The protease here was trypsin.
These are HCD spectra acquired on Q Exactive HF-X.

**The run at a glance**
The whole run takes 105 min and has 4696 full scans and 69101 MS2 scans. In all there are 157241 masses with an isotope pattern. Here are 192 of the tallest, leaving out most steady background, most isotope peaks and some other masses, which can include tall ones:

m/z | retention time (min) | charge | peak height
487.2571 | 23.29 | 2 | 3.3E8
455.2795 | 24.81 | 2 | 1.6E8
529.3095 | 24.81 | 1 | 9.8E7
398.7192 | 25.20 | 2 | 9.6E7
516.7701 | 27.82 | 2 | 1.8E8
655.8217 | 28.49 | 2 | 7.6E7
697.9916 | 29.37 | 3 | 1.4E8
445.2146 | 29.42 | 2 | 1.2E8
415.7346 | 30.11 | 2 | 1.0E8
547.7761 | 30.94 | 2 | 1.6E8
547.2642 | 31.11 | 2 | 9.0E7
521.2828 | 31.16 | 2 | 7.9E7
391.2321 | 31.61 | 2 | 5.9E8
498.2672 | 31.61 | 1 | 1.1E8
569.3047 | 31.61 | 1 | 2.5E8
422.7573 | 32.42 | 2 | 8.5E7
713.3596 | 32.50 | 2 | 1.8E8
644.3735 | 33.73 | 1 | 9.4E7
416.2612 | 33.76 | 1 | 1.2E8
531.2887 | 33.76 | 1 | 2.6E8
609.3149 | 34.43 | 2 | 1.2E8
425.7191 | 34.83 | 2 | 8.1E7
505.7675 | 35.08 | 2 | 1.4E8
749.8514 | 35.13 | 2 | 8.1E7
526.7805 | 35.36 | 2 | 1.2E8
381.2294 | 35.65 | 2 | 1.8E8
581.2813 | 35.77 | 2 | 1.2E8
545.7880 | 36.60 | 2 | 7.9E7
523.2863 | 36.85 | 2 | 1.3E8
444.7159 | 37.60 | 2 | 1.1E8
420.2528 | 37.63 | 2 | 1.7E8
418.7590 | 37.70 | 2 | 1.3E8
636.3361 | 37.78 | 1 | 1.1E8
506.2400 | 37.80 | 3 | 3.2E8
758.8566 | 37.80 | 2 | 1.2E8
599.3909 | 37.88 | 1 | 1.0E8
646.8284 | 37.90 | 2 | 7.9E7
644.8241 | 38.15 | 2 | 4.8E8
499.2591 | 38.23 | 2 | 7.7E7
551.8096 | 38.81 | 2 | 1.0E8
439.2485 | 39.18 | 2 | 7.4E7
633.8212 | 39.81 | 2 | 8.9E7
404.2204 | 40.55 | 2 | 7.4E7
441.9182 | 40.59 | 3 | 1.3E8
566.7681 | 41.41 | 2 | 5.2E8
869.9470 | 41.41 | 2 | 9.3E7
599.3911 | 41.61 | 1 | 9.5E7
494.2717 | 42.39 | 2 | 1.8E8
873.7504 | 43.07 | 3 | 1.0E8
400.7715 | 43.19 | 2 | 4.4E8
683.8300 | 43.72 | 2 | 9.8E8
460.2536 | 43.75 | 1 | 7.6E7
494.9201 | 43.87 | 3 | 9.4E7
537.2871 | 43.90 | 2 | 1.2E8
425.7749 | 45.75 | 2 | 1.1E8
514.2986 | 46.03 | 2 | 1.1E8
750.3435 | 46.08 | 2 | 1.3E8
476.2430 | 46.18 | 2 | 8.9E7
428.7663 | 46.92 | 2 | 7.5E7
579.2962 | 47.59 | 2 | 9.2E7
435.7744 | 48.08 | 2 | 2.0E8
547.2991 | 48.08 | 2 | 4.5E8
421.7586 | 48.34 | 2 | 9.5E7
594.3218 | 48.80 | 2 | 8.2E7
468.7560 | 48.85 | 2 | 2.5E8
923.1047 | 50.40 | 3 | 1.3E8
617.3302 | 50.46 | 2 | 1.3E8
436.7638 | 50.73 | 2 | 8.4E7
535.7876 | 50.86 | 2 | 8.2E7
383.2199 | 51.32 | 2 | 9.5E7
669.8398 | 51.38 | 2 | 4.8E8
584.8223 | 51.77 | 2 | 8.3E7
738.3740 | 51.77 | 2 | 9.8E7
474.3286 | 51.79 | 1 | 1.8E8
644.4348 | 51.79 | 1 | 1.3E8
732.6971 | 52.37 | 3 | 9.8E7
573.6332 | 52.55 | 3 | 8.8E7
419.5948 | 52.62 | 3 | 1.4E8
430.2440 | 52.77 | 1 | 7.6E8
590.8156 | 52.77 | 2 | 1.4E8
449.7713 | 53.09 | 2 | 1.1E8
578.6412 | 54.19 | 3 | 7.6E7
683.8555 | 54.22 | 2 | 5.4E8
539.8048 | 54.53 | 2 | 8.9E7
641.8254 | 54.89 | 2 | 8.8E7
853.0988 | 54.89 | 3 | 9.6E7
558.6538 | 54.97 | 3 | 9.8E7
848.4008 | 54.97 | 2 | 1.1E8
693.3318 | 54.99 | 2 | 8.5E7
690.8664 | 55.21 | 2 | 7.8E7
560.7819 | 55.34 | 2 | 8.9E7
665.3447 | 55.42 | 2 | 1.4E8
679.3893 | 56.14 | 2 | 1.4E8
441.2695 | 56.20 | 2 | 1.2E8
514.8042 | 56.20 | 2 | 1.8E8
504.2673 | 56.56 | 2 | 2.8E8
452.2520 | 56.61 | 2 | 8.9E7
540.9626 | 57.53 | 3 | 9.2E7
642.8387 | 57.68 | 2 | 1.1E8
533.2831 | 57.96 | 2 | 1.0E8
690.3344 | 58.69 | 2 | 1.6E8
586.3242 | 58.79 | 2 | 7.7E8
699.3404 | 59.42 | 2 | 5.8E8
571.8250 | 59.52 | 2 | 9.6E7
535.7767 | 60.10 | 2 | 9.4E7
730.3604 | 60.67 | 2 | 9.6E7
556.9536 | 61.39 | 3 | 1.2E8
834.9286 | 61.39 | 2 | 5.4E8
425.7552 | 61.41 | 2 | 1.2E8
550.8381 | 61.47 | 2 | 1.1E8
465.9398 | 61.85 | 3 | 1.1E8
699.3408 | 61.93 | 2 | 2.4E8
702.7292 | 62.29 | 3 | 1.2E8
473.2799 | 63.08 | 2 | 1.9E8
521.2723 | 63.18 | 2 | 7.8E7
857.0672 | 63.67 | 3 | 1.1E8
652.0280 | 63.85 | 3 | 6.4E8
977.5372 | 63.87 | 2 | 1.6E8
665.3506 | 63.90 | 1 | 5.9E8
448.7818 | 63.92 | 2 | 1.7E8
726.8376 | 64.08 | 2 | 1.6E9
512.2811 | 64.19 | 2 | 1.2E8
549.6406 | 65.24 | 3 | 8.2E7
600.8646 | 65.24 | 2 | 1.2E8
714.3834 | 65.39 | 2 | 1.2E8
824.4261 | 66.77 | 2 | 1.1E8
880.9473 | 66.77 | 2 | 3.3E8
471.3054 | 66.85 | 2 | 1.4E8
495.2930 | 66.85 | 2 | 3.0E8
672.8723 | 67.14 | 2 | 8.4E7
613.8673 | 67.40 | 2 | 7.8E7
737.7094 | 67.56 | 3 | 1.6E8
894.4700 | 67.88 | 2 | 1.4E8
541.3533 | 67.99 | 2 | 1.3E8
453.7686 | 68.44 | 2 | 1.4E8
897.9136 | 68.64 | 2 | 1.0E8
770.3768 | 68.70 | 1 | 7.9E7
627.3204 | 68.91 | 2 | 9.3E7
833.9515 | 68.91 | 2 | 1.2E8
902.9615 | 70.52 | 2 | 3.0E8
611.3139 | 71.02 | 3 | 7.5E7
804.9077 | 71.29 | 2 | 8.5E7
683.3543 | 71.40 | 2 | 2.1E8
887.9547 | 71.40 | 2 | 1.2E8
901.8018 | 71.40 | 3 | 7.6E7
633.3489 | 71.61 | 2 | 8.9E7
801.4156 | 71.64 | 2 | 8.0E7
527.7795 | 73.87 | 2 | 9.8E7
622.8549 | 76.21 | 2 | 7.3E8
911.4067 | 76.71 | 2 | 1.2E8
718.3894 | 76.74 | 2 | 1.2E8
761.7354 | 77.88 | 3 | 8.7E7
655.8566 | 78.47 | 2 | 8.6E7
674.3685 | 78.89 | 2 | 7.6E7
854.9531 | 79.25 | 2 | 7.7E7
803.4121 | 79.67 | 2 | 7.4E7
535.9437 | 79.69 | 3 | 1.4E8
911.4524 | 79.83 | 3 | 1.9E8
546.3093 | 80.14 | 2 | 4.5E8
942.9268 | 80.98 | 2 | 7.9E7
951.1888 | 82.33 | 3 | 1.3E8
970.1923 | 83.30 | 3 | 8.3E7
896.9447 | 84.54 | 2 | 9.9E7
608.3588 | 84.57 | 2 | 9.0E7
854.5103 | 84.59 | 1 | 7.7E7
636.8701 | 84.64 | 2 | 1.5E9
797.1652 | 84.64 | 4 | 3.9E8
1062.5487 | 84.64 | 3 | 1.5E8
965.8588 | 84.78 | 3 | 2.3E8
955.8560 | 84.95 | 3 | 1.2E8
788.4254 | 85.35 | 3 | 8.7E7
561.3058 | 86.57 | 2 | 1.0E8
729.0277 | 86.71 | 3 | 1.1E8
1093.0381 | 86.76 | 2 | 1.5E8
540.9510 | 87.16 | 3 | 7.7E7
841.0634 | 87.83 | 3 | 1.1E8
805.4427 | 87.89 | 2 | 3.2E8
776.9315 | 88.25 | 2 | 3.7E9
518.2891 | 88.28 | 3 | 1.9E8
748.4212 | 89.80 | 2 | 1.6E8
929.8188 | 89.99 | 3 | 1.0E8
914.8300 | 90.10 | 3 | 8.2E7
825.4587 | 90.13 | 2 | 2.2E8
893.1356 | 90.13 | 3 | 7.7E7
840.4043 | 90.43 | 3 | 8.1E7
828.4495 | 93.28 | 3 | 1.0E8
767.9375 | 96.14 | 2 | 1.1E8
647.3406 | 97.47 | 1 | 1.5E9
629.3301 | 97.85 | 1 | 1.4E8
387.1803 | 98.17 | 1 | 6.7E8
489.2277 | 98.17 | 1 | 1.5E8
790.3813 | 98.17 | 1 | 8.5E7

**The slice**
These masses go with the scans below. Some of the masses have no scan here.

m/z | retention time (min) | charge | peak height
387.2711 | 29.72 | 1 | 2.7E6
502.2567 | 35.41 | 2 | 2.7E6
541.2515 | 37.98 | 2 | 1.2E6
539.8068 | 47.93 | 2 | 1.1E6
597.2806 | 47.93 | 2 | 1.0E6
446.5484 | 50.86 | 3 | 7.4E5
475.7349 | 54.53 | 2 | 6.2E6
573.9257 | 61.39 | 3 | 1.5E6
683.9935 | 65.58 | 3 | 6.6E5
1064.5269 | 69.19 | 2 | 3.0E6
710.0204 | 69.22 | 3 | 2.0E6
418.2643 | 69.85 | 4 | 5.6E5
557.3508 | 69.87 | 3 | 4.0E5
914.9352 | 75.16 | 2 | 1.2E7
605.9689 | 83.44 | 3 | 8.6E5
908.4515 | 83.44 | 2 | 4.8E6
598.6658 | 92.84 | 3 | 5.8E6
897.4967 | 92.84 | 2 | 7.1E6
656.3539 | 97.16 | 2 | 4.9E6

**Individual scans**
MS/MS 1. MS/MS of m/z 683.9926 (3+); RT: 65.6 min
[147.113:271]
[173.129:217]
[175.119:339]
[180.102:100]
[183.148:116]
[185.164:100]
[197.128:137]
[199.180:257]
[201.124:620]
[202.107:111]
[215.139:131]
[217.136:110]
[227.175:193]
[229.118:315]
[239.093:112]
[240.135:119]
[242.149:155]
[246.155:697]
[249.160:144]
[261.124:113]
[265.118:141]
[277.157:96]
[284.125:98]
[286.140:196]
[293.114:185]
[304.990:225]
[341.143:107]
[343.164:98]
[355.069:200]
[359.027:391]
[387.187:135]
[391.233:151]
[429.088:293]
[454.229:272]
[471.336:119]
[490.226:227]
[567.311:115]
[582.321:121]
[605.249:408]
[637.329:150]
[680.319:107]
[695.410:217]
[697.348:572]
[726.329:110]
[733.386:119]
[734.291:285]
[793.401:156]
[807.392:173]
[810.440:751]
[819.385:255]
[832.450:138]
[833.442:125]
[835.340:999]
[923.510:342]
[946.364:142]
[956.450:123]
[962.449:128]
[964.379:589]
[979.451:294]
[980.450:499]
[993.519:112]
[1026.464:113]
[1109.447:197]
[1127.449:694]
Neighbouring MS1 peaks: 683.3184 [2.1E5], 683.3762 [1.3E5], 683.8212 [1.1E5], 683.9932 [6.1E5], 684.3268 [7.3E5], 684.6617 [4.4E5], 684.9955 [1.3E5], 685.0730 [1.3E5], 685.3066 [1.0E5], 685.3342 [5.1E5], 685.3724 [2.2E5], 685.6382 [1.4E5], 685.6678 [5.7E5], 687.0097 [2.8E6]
Matched peaks: none
Assignment: none found

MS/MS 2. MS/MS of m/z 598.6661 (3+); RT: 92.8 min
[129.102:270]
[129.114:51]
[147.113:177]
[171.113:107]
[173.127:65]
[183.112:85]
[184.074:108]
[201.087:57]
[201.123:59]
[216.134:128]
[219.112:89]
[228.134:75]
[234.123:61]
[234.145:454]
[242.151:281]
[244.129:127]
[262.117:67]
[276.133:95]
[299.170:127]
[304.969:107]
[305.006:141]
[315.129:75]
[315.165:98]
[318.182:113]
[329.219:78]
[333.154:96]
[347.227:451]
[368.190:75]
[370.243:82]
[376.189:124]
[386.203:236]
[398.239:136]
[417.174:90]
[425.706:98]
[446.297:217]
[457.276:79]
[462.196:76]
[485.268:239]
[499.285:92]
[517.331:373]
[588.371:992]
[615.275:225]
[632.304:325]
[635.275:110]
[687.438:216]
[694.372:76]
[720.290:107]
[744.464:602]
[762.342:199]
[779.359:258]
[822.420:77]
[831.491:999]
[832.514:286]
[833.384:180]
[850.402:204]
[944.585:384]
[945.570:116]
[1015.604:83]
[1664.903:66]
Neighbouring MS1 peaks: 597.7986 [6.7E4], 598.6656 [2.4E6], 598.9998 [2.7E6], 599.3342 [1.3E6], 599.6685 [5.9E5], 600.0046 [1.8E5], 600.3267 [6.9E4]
Matched peaks:
y1-H2O: 129.102
y1: 147.113
b2: 171.113
int LS-CO: 173.127
int LS-H2O: 183.112
int AE: 201.087
int LS: 201.123
y2-H2O: 216.134
int FA: 219.112
int GVA: 228.134
int NF-CO: 234.123
y2: 234.145
int VAA: 242.151
int SGV: 244.129
int NF: 262.117
int GFA: 276.133
int GVAA: 299.170
int AEN: 315.129
int SGVA: 315.165
b3: 318.182
y3-H2O: 329.219
int NFA: 333.154
y3: 347.227
y4: 446.297
int FAEN: 462.196
y5: 517.331
y6: 588.371
b6-NH3: 615.275
b6: 632.304
y7: 687.438
y14-H2O++: 694.372
y8: 744.464
b7-NH3: 762.342
b7: 779.359
a8: 822.420
y9: 831.491
b8-NH3: 833.384
b8: 850.402
y10: 944.585
y11: 1015.604
Assignment: LGFAENFALSGVAAVISK (prob. 0.99)

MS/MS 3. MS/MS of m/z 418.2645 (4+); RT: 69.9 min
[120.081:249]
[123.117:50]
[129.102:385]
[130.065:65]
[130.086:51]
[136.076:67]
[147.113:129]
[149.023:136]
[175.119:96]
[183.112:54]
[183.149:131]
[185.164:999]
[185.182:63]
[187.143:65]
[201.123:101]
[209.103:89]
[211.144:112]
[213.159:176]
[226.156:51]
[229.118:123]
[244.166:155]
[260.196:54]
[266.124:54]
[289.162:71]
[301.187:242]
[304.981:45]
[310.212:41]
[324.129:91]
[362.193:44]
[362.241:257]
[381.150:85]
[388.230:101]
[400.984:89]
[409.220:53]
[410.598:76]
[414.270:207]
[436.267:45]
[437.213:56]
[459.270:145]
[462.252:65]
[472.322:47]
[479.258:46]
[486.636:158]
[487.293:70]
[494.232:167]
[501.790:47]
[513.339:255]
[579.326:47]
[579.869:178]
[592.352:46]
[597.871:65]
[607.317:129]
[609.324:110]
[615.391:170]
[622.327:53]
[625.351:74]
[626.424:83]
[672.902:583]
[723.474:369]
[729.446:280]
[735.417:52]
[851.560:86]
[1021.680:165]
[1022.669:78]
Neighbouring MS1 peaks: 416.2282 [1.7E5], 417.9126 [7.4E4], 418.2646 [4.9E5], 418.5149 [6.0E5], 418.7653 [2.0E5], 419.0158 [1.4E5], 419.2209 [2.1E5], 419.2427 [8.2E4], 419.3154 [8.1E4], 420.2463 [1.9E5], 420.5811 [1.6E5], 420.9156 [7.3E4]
Matched peaks:
y1-H2O: 129.102
y1-NH3: 130.086
y1: 147.113
int PI-CO: 183.149
a2: 185.164
int LD-CO: 201.123
int AH: 209.103
int PI: 211.144
b2: 213.159
y2-H2O: 226.156
int LD: 229.118
y2: 244.166
int AHG: 266.124
y3: 301.187
int PIV: 310.212
int DAH: 324.129
y7++: 362.241
int DAHG: 381.150
y12+++: 410.598
y4: 414.270
int HGLK: 436.267
int LDAH: 437.213
y14+++: 486.636
y5: 513.339
y11++: 579.869
y12++: 615.391
y6: 626.424
y13++: 672.902
y7: 723.474
y14++: 729.446
y10: 1021.680
Assignment: LVLDAHGLKPIVLGPK (prob. 0.99)

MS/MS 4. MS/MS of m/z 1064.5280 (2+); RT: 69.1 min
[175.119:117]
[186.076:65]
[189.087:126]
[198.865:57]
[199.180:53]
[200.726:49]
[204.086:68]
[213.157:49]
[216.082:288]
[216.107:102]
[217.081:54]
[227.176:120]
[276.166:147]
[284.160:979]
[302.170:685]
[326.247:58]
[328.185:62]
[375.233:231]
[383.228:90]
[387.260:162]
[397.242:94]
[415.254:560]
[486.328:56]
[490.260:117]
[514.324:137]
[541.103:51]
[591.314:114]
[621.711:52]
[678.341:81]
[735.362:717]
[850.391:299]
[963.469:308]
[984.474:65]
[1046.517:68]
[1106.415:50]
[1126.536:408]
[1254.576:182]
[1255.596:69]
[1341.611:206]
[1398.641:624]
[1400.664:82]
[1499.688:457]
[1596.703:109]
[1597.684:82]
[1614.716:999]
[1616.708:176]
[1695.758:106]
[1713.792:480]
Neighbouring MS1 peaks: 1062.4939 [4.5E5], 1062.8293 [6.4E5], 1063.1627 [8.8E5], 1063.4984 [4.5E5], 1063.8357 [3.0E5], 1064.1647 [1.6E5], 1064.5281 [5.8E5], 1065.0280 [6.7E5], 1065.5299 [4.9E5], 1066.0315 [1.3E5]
Matched peaks:
y1: 175.119
b2: 189.087
int LL-CO: 199.180
int LV: 213.157
int DT: 217.081
int LL: 227.176
y2: 276.166
b3-H2O: 284.160
b3: 302.170
int LVD: 328.185
y3: 375.233
a4: 387.260
b4-H2O: 397.242
b4: 415.254
a5: 486.328
y4: 490.260
b5: 514.324
y5: 591.314
y6: 678.341
y7: 735.362
y8: 850.391
y9: 963.469
y10: 1126.536
y11: 1254.576
y12: 1341.611
y13: 1398.641
y14: 1499.688
y15-H2O: 1596.703
y15-NH3: 1597.684
y15: 1614.716
y16-H2O: 1695.758
y16: 1713.792
Assignment: STLLVDTGSQYLDGSTDVTR (prob. 0.99)

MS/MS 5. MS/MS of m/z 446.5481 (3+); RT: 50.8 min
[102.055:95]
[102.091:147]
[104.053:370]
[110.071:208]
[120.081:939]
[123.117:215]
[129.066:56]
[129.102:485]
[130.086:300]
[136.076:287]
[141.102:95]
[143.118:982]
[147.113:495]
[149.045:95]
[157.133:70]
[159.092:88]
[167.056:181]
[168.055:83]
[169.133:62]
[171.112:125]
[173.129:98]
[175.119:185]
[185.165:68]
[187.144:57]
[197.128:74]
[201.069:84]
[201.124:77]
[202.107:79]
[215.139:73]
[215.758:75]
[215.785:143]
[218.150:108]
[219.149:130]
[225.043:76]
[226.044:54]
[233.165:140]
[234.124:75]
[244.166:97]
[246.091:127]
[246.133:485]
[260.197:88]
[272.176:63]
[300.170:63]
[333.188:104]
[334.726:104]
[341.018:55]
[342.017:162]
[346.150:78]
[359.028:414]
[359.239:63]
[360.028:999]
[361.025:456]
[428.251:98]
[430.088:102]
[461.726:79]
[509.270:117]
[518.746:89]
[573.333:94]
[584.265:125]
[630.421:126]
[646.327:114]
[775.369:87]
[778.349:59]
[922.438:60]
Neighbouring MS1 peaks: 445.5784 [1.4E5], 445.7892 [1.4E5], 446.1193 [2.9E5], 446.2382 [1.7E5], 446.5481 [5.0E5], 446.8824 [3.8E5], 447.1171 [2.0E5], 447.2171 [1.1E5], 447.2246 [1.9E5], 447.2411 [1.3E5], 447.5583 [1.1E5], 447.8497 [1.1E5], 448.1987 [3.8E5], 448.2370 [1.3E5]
Matched peaks:
imm E: 102.055
imm M: 104.053
imm H: 110.071
imm F: 120.081
y1-H2O: 129.102
y1-NH3: 130.086
imm Y: 136.076
a2: 143.118
y1: 147.113
b2: 171.112
y2-NH3: 201.124
y2: 218.150
y7++: 461.726
y4: 509.270
y8++: 518.746
y9++: 584.265
y5: 646.327
y6: 775.369
y7: 922.438
Assignment: GLMNFEHYQAK (prob. 0.99)

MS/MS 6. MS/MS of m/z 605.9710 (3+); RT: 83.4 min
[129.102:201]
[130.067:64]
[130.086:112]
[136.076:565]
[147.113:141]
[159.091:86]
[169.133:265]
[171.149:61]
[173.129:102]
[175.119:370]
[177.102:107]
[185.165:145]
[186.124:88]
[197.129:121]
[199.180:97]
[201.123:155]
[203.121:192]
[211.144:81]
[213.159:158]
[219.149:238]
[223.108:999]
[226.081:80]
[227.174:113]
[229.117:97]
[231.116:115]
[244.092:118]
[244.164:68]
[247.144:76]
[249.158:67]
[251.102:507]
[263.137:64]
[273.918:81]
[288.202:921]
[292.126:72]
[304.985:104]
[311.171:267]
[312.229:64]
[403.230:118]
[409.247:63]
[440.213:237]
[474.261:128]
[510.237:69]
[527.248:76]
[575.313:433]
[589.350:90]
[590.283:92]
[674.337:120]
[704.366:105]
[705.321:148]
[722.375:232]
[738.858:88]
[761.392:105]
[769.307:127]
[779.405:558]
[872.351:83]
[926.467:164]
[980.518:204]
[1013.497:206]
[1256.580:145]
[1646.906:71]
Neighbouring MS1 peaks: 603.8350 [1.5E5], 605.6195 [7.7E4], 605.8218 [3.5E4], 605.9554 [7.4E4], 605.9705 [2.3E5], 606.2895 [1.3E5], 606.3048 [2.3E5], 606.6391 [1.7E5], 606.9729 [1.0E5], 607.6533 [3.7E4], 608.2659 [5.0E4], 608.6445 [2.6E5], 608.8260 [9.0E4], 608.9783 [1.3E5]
Matched peaks:
imm Y: 136.076
int PV-CO: 169.133
y1: 175.119
int PV: 197.129
int DL-CO: 201.123
int LP: 211.144
a2: 223.108
int NE-H2O: 226.081
int DL: 229.117
int NE: 244.092
b2: 251.102
y2: 288.202
int SFG: 292.126
int PVN: 311.171
y3: 403.230
int PVNE: 440.213
y4: 474.261
int PVNES: 527.248
y5: 575.313
y6-H2O: 704.366
y6: 722.375
y7-H2O: 761.392
y7: 779.405
y8: 926.467
y9: 1013.497
y11: 1256.580
Assignment: SYLPVNESFGFTADLR (prob. 0.99)

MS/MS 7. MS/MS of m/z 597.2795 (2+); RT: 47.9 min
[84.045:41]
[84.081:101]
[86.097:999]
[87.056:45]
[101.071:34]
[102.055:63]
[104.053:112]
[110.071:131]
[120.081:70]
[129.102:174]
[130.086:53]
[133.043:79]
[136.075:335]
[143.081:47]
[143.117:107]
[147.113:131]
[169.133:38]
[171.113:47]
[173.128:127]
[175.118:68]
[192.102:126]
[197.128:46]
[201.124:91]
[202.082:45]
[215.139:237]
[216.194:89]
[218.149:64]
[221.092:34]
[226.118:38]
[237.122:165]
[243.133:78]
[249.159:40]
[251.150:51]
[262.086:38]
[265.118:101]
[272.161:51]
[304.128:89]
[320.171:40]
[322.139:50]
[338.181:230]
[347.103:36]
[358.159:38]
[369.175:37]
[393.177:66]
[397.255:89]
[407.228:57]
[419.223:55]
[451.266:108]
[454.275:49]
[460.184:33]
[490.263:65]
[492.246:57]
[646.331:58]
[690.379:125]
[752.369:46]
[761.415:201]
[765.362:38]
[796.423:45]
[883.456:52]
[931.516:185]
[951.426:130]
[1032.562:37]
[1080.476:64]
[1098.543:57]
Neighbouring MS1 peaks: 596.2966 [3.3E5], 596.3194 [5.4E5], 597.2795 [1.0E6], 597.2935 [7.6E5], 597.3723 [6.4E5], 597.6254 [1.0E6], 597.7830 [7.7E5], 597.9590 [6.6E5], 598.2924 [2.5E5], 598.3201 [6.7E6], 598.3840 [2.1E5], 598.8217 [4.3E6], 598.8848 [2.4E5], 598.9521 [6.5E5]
Matched peaks:
imm E-H2O: 84.045
imm K-NH3: 84.081
imm L/I: 86.097
imm E: 102.055
imm M: 104.053
y1-H2O: 129.102
y1-NH3: 130.086
imm C(cam): 133.043
y1: 147.113
a2: 215.139
b2: 243.133
int DAC[Carbamidomethyl]: 347.103
b3: 358.159
y3: 393.177
int DAC[Carbamidomethyl]I: 460.184
y4: 492.246
y6: 765.362
y8: 951.426
y9: 1080.476
Assignment: IEDAC[Carbamidomethyl]IVMDK (prob. 0.99)

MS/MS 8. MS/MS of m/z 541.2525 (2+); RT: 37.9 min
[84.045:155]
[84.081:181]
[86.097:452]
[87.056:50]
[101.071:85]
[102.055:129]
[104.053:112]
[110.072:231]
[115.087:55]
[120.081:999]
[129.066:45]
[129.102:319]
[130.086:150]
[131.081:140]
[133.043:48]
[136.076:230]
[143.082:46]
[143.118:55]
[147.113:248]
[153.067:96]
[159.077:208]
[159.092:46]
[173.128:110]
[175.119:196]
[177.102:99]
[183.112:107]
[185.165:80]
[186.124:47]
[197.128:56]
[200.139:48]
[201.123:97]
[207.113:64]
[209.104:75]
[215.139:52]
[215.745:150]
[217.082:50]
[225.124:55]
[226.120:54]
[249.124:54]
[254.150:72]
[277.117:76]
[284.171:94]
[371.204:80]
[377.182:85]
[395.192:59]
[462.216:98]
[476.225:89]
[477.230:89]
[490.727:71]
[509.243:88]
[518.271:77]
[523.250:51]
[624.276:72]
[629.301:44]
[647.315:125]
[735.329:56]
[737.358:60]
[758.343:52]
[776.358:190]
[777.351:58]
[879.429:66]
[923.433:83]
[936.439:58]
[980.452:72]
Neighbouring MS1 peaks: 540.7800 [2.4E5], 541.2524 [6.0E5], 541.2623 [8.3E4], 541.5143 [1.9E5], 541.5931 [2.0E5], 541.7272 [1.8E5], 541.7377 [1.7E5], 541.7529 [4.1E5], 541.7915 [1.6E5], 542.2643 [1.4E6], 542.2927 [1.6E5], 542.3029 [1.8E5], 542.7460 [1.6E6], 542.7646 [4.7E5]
Matched peaks:
imm E-H2O: 84.045
imm K-NH3: 84.081
imm E: 102.055
imm H: 110.072
imm F: 120.081
y1-H2O: 129.102
y1-NH3: 130.086
a2: 131.081
y1: 147.113
b2: 159.077
y2: 284.171
y3: 371.204
y7++: 462.216
y8++: 490.727
y4: 518.271
y5-H2O: 629.301
y5: 647.315
y6-H2O: 758.343
y6: 776.358
y7: 923.433
y8: 980.452
Assignment: TGFEEFSHK (prob. 0.99)

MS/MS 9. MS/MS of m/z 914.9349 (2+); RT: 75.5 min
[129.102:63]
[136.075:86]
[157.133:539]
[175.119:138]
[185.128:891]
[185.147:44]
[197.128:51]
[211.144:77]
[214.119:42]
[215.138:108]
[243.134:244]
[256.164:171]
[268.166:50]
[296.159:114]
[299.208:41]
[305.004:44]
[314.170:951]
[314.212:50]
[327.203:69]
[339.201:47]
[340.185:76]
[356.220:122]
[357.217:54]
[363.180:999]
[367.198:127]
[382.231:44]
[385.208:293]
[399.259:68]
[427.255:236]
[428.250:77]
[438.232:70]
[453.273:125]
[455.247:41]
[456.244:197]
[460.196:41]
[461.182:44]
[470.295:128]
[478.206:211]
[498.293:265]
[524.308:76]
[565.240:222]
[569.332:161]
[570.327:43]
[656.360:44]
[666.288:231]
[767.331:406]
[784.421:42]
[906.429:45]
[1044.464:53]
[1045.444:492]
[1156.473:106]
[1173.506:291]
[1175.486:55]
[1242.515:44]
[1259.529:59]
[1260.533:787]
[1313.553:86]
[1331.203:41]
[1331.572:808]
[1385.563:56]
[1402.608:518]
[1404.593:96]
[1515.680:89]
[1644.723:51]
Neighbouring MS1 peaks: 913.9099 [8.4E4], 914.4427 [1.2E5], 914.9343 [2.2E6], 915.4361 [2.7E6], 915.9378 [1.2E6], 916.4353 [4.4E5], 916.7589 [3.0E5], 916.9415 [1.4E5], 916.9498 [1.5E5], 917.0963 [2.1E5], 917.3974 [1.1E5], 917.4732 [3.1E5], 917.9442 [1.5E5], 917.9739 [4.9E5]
Matched peaks: none
Assignment: no confident match

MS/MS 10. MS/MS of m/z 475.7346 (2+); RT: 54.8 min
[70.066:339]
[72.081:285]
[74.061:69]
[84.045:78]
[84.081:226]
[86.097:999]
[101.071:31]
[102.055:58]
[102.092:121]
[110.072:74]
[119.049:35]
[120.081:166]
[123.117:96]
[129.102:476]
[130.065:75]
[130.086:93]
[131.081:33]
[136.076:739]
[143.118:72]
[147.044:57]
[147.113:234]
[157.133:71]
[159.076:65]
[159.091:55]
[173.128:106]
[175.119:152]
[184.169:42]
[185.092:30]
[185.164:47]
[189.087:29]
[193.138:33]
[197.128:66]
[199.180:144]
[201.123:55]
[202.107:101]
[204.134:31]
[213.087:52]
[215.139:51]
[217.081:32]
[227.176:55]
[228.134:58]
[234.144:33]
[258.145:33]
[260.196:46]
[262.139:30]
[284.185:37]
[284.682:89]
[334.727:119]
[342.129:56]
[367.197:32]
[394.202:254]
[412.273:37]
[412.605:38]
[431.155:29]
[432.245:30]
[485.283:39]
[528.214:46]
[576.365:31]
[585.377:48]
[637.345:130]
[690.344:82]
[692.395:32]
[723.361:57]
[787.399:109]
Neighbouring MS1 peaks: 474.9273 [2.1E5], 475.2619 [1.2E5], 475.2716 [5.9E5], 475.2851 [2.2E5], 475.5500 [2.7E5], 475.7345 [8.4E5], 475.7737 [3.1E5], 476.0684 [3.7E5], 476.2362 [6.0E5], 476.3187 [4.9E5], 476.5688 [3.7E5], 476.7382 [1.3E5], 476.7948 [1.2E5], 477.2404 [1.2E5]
Matched peaks:
imm P: 70.066
imm E-H2O: 84.045
imm K-NH3: 84.081
imm L/I: 86.097
imm E: 102.055
y1-H2O: 129.102
y1-NH3: 130.086
imm Y: 136.076
y1: 147.113
imm W: 159.091
int PD-CO: 185.092
int PD: 213.087
y2: 260.196
int PDE: 342.129
y6++: 394.202
int DEW: 431.155
y5: 690.344
y6: 787.399
Assignment: YPDEWLK (prob. 0.60)

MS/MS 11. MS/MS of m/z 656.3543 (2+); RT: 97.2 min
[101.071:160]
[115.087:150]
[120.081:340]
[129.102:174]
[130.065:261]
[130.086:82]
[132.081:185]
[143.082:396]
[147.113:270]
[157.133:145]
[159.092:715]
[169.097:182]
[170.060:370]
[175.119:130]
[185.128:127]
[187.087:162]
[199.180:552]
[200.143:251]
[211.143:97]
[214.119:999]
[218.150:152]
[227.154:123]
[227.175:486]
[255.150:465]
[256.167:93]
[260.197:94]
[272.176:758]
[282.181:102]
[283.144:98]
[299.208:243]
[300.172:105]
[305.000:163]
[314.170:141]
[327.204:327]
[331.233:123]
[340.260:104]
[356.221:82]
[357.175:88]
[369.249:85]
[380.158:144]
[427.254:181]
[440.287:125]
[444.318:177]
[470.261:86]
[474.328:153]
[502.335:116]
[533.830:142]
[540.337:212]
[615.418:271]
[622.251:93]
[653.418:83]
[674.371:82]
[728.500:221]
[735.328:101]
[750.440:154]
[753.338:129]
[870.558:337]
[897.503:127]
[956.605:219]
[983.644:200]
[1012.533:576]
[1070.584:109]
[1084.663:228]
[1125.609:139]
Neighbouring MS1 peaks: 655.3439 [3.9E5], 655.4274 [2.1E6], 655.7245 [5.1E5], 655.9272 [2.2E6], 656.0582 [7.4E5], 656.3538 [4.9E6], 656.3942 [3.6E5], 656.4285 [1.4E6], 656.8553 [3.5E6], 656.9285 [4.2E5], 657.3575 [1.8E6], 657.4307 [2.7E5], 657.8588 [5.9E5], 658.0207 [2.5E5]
Matched peaks:
imm F: 120.081
y1-H2O: 129.102
y1-NH3: 130.086
y1: 147.113
imm W: 159.092
y2: 260.197
a2: 272.176
b2: 300.172
y4: 474.328
y6: 750.440
y7: 897.503
y8: 1012.533
y9: 1125.609
Assignment: WLDFFETLLK (prob. 0.99)

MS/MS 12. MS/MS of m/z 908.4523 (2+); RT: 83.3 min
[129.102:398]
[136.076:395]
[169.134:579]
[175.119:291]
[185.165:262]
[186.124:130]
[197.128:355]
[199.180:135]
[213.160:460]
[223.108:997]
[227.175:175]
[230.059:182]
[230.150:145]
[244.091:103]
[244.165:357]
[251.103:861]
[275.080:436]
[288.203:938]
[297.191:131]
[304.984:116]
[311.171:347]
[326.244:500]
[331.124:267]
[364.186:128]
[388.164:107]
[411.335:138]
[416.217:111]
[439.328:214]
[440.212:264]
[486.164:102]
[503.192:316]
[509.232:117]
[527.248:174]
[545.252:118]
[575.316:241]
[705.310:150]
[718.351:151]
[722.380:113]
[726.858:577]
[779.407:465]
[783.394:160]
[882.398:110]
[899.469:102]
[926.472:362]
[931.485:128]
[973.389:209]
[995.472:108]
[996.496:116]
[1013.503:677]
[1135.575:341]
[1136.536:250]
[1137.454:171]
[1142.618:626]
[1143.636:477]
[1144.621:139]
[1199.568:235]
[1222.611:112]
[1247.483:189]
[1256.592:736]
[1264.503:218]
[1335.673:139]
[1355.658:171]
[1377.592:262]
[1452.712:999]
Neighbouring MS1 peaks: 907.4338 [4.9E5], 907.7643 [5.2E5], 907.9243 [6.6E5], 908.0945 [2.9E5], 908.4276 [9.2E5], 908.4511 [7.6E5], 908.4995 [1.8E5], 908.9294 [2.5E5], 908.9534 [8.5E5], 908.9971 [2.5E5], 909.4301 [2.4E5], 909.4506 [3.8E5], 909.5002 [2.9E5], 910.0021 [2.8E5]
Same neutral mass as scan 6, in a different charge state and at about the same time. Shared peaks include scan 6's y1, y2, y5, y6, y7, y8, y9 and y11.
Matched peaks:
imm Y: 136.076
int PV-CO: 169.134
y1: 175.119
int PV: 197.128
a2: 223.108
int NE: 244.091
b2: 251.103
y2: 288.203
int PVN: 311.171
int NES: 331.124
b3: 364.186
int PVNE: 440.212
int PVNES: 527.248
y5: 575.316
y13-NH3++: 718.351
y6: 722.380
y13++: 726.858
y7: 779.407
y14++: 783.394
y8: 926.472
y9: 1013.503
y11: 1256.592
y12: 1355.658
y13: 1452.712
Assignment: SYLPVNESFGFTADLR (prob. 0.99)

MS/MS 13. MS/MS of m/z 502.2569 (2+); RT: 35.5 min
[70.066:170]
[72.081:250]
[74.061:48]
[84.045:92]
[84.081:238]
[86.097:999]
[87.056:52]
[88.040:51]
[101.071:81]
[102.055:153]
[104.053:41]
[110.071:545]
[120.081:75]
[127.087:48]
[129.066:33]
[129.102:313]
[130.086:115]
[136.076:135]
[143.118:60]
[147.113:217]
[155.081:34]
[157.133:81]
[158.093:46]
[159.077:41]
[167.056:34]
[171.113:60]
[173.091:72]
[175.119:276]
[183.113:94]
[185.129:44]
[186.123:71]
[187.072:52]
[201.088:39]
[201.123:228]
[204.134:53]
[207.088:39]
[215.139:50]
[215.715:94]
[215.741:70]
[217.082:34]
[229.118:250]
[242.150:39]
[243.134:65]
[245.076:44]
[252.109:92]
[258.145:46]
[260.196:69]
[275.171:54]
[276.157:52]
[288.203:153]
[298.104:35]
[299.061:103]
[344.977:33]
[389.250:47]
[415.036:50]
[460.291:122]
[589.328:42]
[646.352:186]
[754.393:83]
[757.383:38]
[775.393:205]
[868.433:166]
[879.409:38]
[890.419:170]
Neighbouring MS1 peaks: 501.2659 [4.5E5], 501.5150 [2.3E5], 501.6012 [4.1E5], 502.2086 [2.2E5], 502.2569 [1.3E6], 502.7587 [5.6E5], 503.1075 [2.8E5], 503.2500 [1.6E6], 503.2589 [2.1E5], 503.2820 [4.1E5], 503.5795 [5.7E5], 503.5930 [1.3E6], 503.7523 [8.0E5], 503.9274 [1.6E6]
Matched peaks:
imm T: 74.061
imm E-H2O: 84.045
imm L/I: 86.097
imm D: 88.040
imm E: 102.055
y1-NH3: 158.093
y1: 175.119
a2: 201.123
b2: 229.118
y2: 288.203
y3: 389.250
y4: 460.291
y5: 589.328
y6: 646.352
y7-H2O: 757.383
y7: 775.393
y8: 890.419
Assignment: IDEGEATLR (prob. 0.99)

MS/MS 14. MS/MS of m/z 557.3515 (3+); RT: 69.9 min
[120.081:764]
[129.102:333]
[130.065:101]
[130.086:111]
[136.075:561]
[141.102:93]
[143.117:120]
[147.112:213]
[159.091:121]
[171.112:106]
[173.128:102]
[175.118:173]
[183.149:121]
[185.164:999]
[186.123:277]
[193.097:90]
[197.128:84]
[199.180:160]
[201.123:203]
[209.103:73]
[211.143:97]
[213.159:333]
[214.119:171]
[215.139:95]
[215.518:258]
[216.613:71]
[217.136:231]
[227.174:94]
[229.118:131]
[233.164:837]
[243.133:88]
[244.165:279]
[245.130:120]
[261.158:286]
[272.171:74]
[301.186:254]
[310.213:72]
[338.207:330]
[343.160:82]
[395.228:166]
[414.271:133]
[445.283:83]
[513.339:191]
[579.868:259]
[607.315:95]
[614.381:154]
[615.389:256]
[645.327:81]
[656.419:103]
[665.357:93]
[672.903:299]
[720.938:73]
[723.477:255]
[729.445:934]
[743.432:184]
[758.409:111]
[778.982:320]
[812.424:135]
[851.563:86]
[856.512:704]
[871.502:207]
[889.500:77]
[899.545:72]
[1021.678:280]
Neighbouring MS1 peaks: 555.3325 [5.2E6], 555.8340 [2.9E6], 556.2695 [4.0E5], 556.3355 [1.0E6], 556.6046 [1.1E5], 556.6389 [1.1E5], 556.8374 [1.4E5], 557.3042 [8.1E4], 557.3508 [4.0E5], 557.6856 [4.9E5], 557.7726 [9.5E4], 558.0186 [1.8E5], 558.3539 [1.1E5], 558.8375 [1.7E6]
The same neutral mass as scan 3, in a different charge state and at about the same time. Shared peaks include scan 3's y4, y5, y7, y10, y11++, y12++, y13++ and y14++.
Matched peaks:
y1-H2O: 129.102
y1-NH3: 130.086
y1: 147.112
a2: 185.164
b2: 213.159
y2: 244.165
y3: 301.186
int PIV: 310.213
y4: 414.271
y5: 513.339
y11++: 579.868
y12++: 615.389
y13++: 672.903
y14-NH3++: 720.938
y7: 723.477
y14++: 729.445
y15++: 778.982
y8: 851.563
y10: 1021.678
Assignment: LVLDAHGLKPIVLGPK (prob. 0.99)

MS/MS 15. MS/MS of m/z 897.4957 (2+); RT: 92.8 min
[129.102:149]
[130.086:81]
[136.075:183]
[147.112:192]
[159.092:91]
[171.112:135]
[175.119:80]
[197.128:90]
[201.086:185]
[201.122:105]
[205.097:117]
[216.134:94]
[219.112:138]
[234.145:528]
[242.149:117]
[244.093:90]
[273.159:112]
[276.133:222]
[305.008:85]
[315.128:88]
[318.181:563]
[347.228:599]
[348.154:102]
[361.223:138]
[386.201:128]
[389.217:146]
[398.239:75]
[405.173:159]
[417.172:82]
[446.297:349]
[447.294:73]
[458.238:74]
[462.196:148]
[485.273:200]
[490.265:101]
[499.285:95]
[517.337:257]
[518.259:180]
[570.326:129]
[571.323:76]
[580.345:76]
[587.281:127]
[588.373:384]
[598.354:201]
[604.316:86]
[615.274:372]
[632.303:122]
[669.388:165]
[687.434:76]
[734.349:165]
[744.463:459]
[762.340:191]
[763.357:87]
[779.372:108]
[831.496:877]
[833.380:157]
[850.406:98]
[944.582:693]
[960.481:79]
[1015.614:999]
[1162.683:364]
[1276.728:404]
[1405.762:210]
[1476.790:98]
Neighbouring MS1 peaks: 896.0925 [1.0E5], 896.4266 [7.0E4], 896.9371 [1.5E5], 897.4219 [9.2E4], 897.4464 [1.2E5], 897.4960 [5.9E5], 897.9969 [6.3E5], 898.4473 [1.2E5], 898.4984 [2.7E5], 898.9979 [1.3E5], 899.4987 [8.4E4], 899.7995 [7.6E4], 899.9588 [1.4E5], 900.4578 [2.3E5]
The same neutral mass as scan 2, in a different charge state and at about the same time. The peaks in common include scan 2's y4, y5, y6, y7, y8, y9, y10 and y11.
Matched peaks:
y1-H2O: 129.102
y1-NH3: 130.086
y1: 147.112
b2: 171.112
int AE: 201.086
int LS: 201.122
int GF: 205.097
y2-H2O: 216.134
int FA: 219.112
y2: 234.145
int VAA: 242.149
int EN: 244.093
int GFA: 276.133
int AEN: 315.128
b3: 318.181
y3: 347.228
int FAE: 348.154
a4: 361.223
b4: 389.217
int GFAE: 405.173
y4: 446.297
int FAEN: 462.196
a5: 490.265
y5: 517.337
b5: 518.259
y6: 588.373
b6-NH3: 615.274
b6: 632.303
y7: 687.434
y8: 744.463
b7-NH3: 762.340
b7: 779.372
y9: 831.496
b8-NH3: 833.380
b8: 850.406
y10: 944.582
y11: 1015.614
y12: 1162.683
y13: 1276.728
y14: 1405.762
y15: 1476.790
Assignment: LGFAENFALSGVAAVISK (prob. 0.99)

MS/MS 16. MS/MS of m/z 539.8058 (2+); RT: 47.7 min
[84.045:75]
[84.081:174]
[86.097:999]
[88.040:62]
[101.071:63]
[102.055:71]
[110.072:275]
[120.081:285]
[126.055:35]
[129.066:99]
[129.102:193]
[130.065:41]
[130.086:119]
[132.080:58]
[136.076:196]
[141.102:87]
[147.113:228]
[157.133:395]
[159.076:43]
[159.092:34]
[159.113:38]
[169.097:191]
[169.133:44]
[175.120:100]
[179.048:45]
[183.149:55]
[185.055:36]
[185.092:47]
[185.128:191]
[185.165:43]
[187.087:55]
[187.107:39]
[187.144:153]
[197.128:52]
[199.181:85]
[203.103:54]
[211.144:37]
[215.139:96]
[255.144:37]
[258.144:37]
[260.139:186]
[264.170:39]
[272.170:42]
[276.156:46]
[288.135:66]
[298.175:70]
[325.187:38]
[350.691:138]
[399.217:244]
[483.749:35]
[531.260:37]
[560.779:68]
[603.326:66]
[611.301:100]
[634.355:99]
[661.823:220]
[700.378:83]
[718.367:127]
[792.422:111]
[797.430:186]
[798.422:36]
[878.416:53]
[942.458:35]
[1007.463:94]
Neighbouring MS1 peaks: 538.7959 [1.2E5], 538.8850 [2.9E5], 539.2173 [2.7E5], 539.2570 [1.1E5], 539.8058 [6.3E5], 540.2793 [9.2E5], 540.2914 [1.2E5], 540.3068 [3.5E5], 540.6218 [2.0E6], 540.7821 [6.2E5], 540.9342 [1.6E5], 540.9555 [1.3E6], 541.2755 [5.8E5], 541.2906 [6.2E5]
Matched peaks:
imm L/I: 86.097
imm Y: 136.076
a2: 141.102
b2: 169.097
y1: 175.120
y2-NH3: 255.144
b3-H2O: 264.170
y2: 272.170
y6++: 350.691
y7++: 399.217
y5: 603.326
y6: 700.378
y7: 797.430
Assignment: APLPPPAYPR (prob. 0.85)

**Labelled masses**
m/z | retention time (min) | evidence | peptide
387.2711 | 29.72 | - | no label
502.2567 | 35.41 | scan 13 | IDEGEATLR
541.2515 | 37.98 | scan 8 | TGFEEFSHK
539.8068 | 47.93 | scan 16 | APLPPPAYPR
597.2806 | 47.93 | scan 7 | IEDAC[Carbamidomethyl]IVMDK
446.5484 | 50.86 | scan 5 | GLMNFEHYQAK
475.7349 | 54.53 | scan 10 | YPDEWLK (uncertain)
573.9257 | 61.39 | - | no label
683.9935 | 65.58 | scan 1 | no label
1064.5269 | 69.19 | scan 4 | STLLVDTGSQYLDGSTDVTR
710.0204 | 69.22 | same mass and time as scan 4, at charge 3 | STLLVDTGSQYLDGSTDVTR
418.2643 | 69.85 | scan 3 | LVLDAHGLKPIVLGPK
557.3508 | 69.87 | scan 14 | LVLDAHGLKPIVLGPK
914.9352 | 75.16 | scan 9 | no label
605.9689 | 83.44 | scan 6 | SYLPVNESFGFTADLR
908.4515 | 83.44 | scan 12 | SYLPVNESFGFTADLR
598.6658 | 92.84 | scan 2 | LGFAENFALSGVAAVISK
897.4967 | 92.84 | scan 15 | LGFAENFALSGVAAVISK
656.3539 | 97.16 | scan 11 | WLDFFETLLK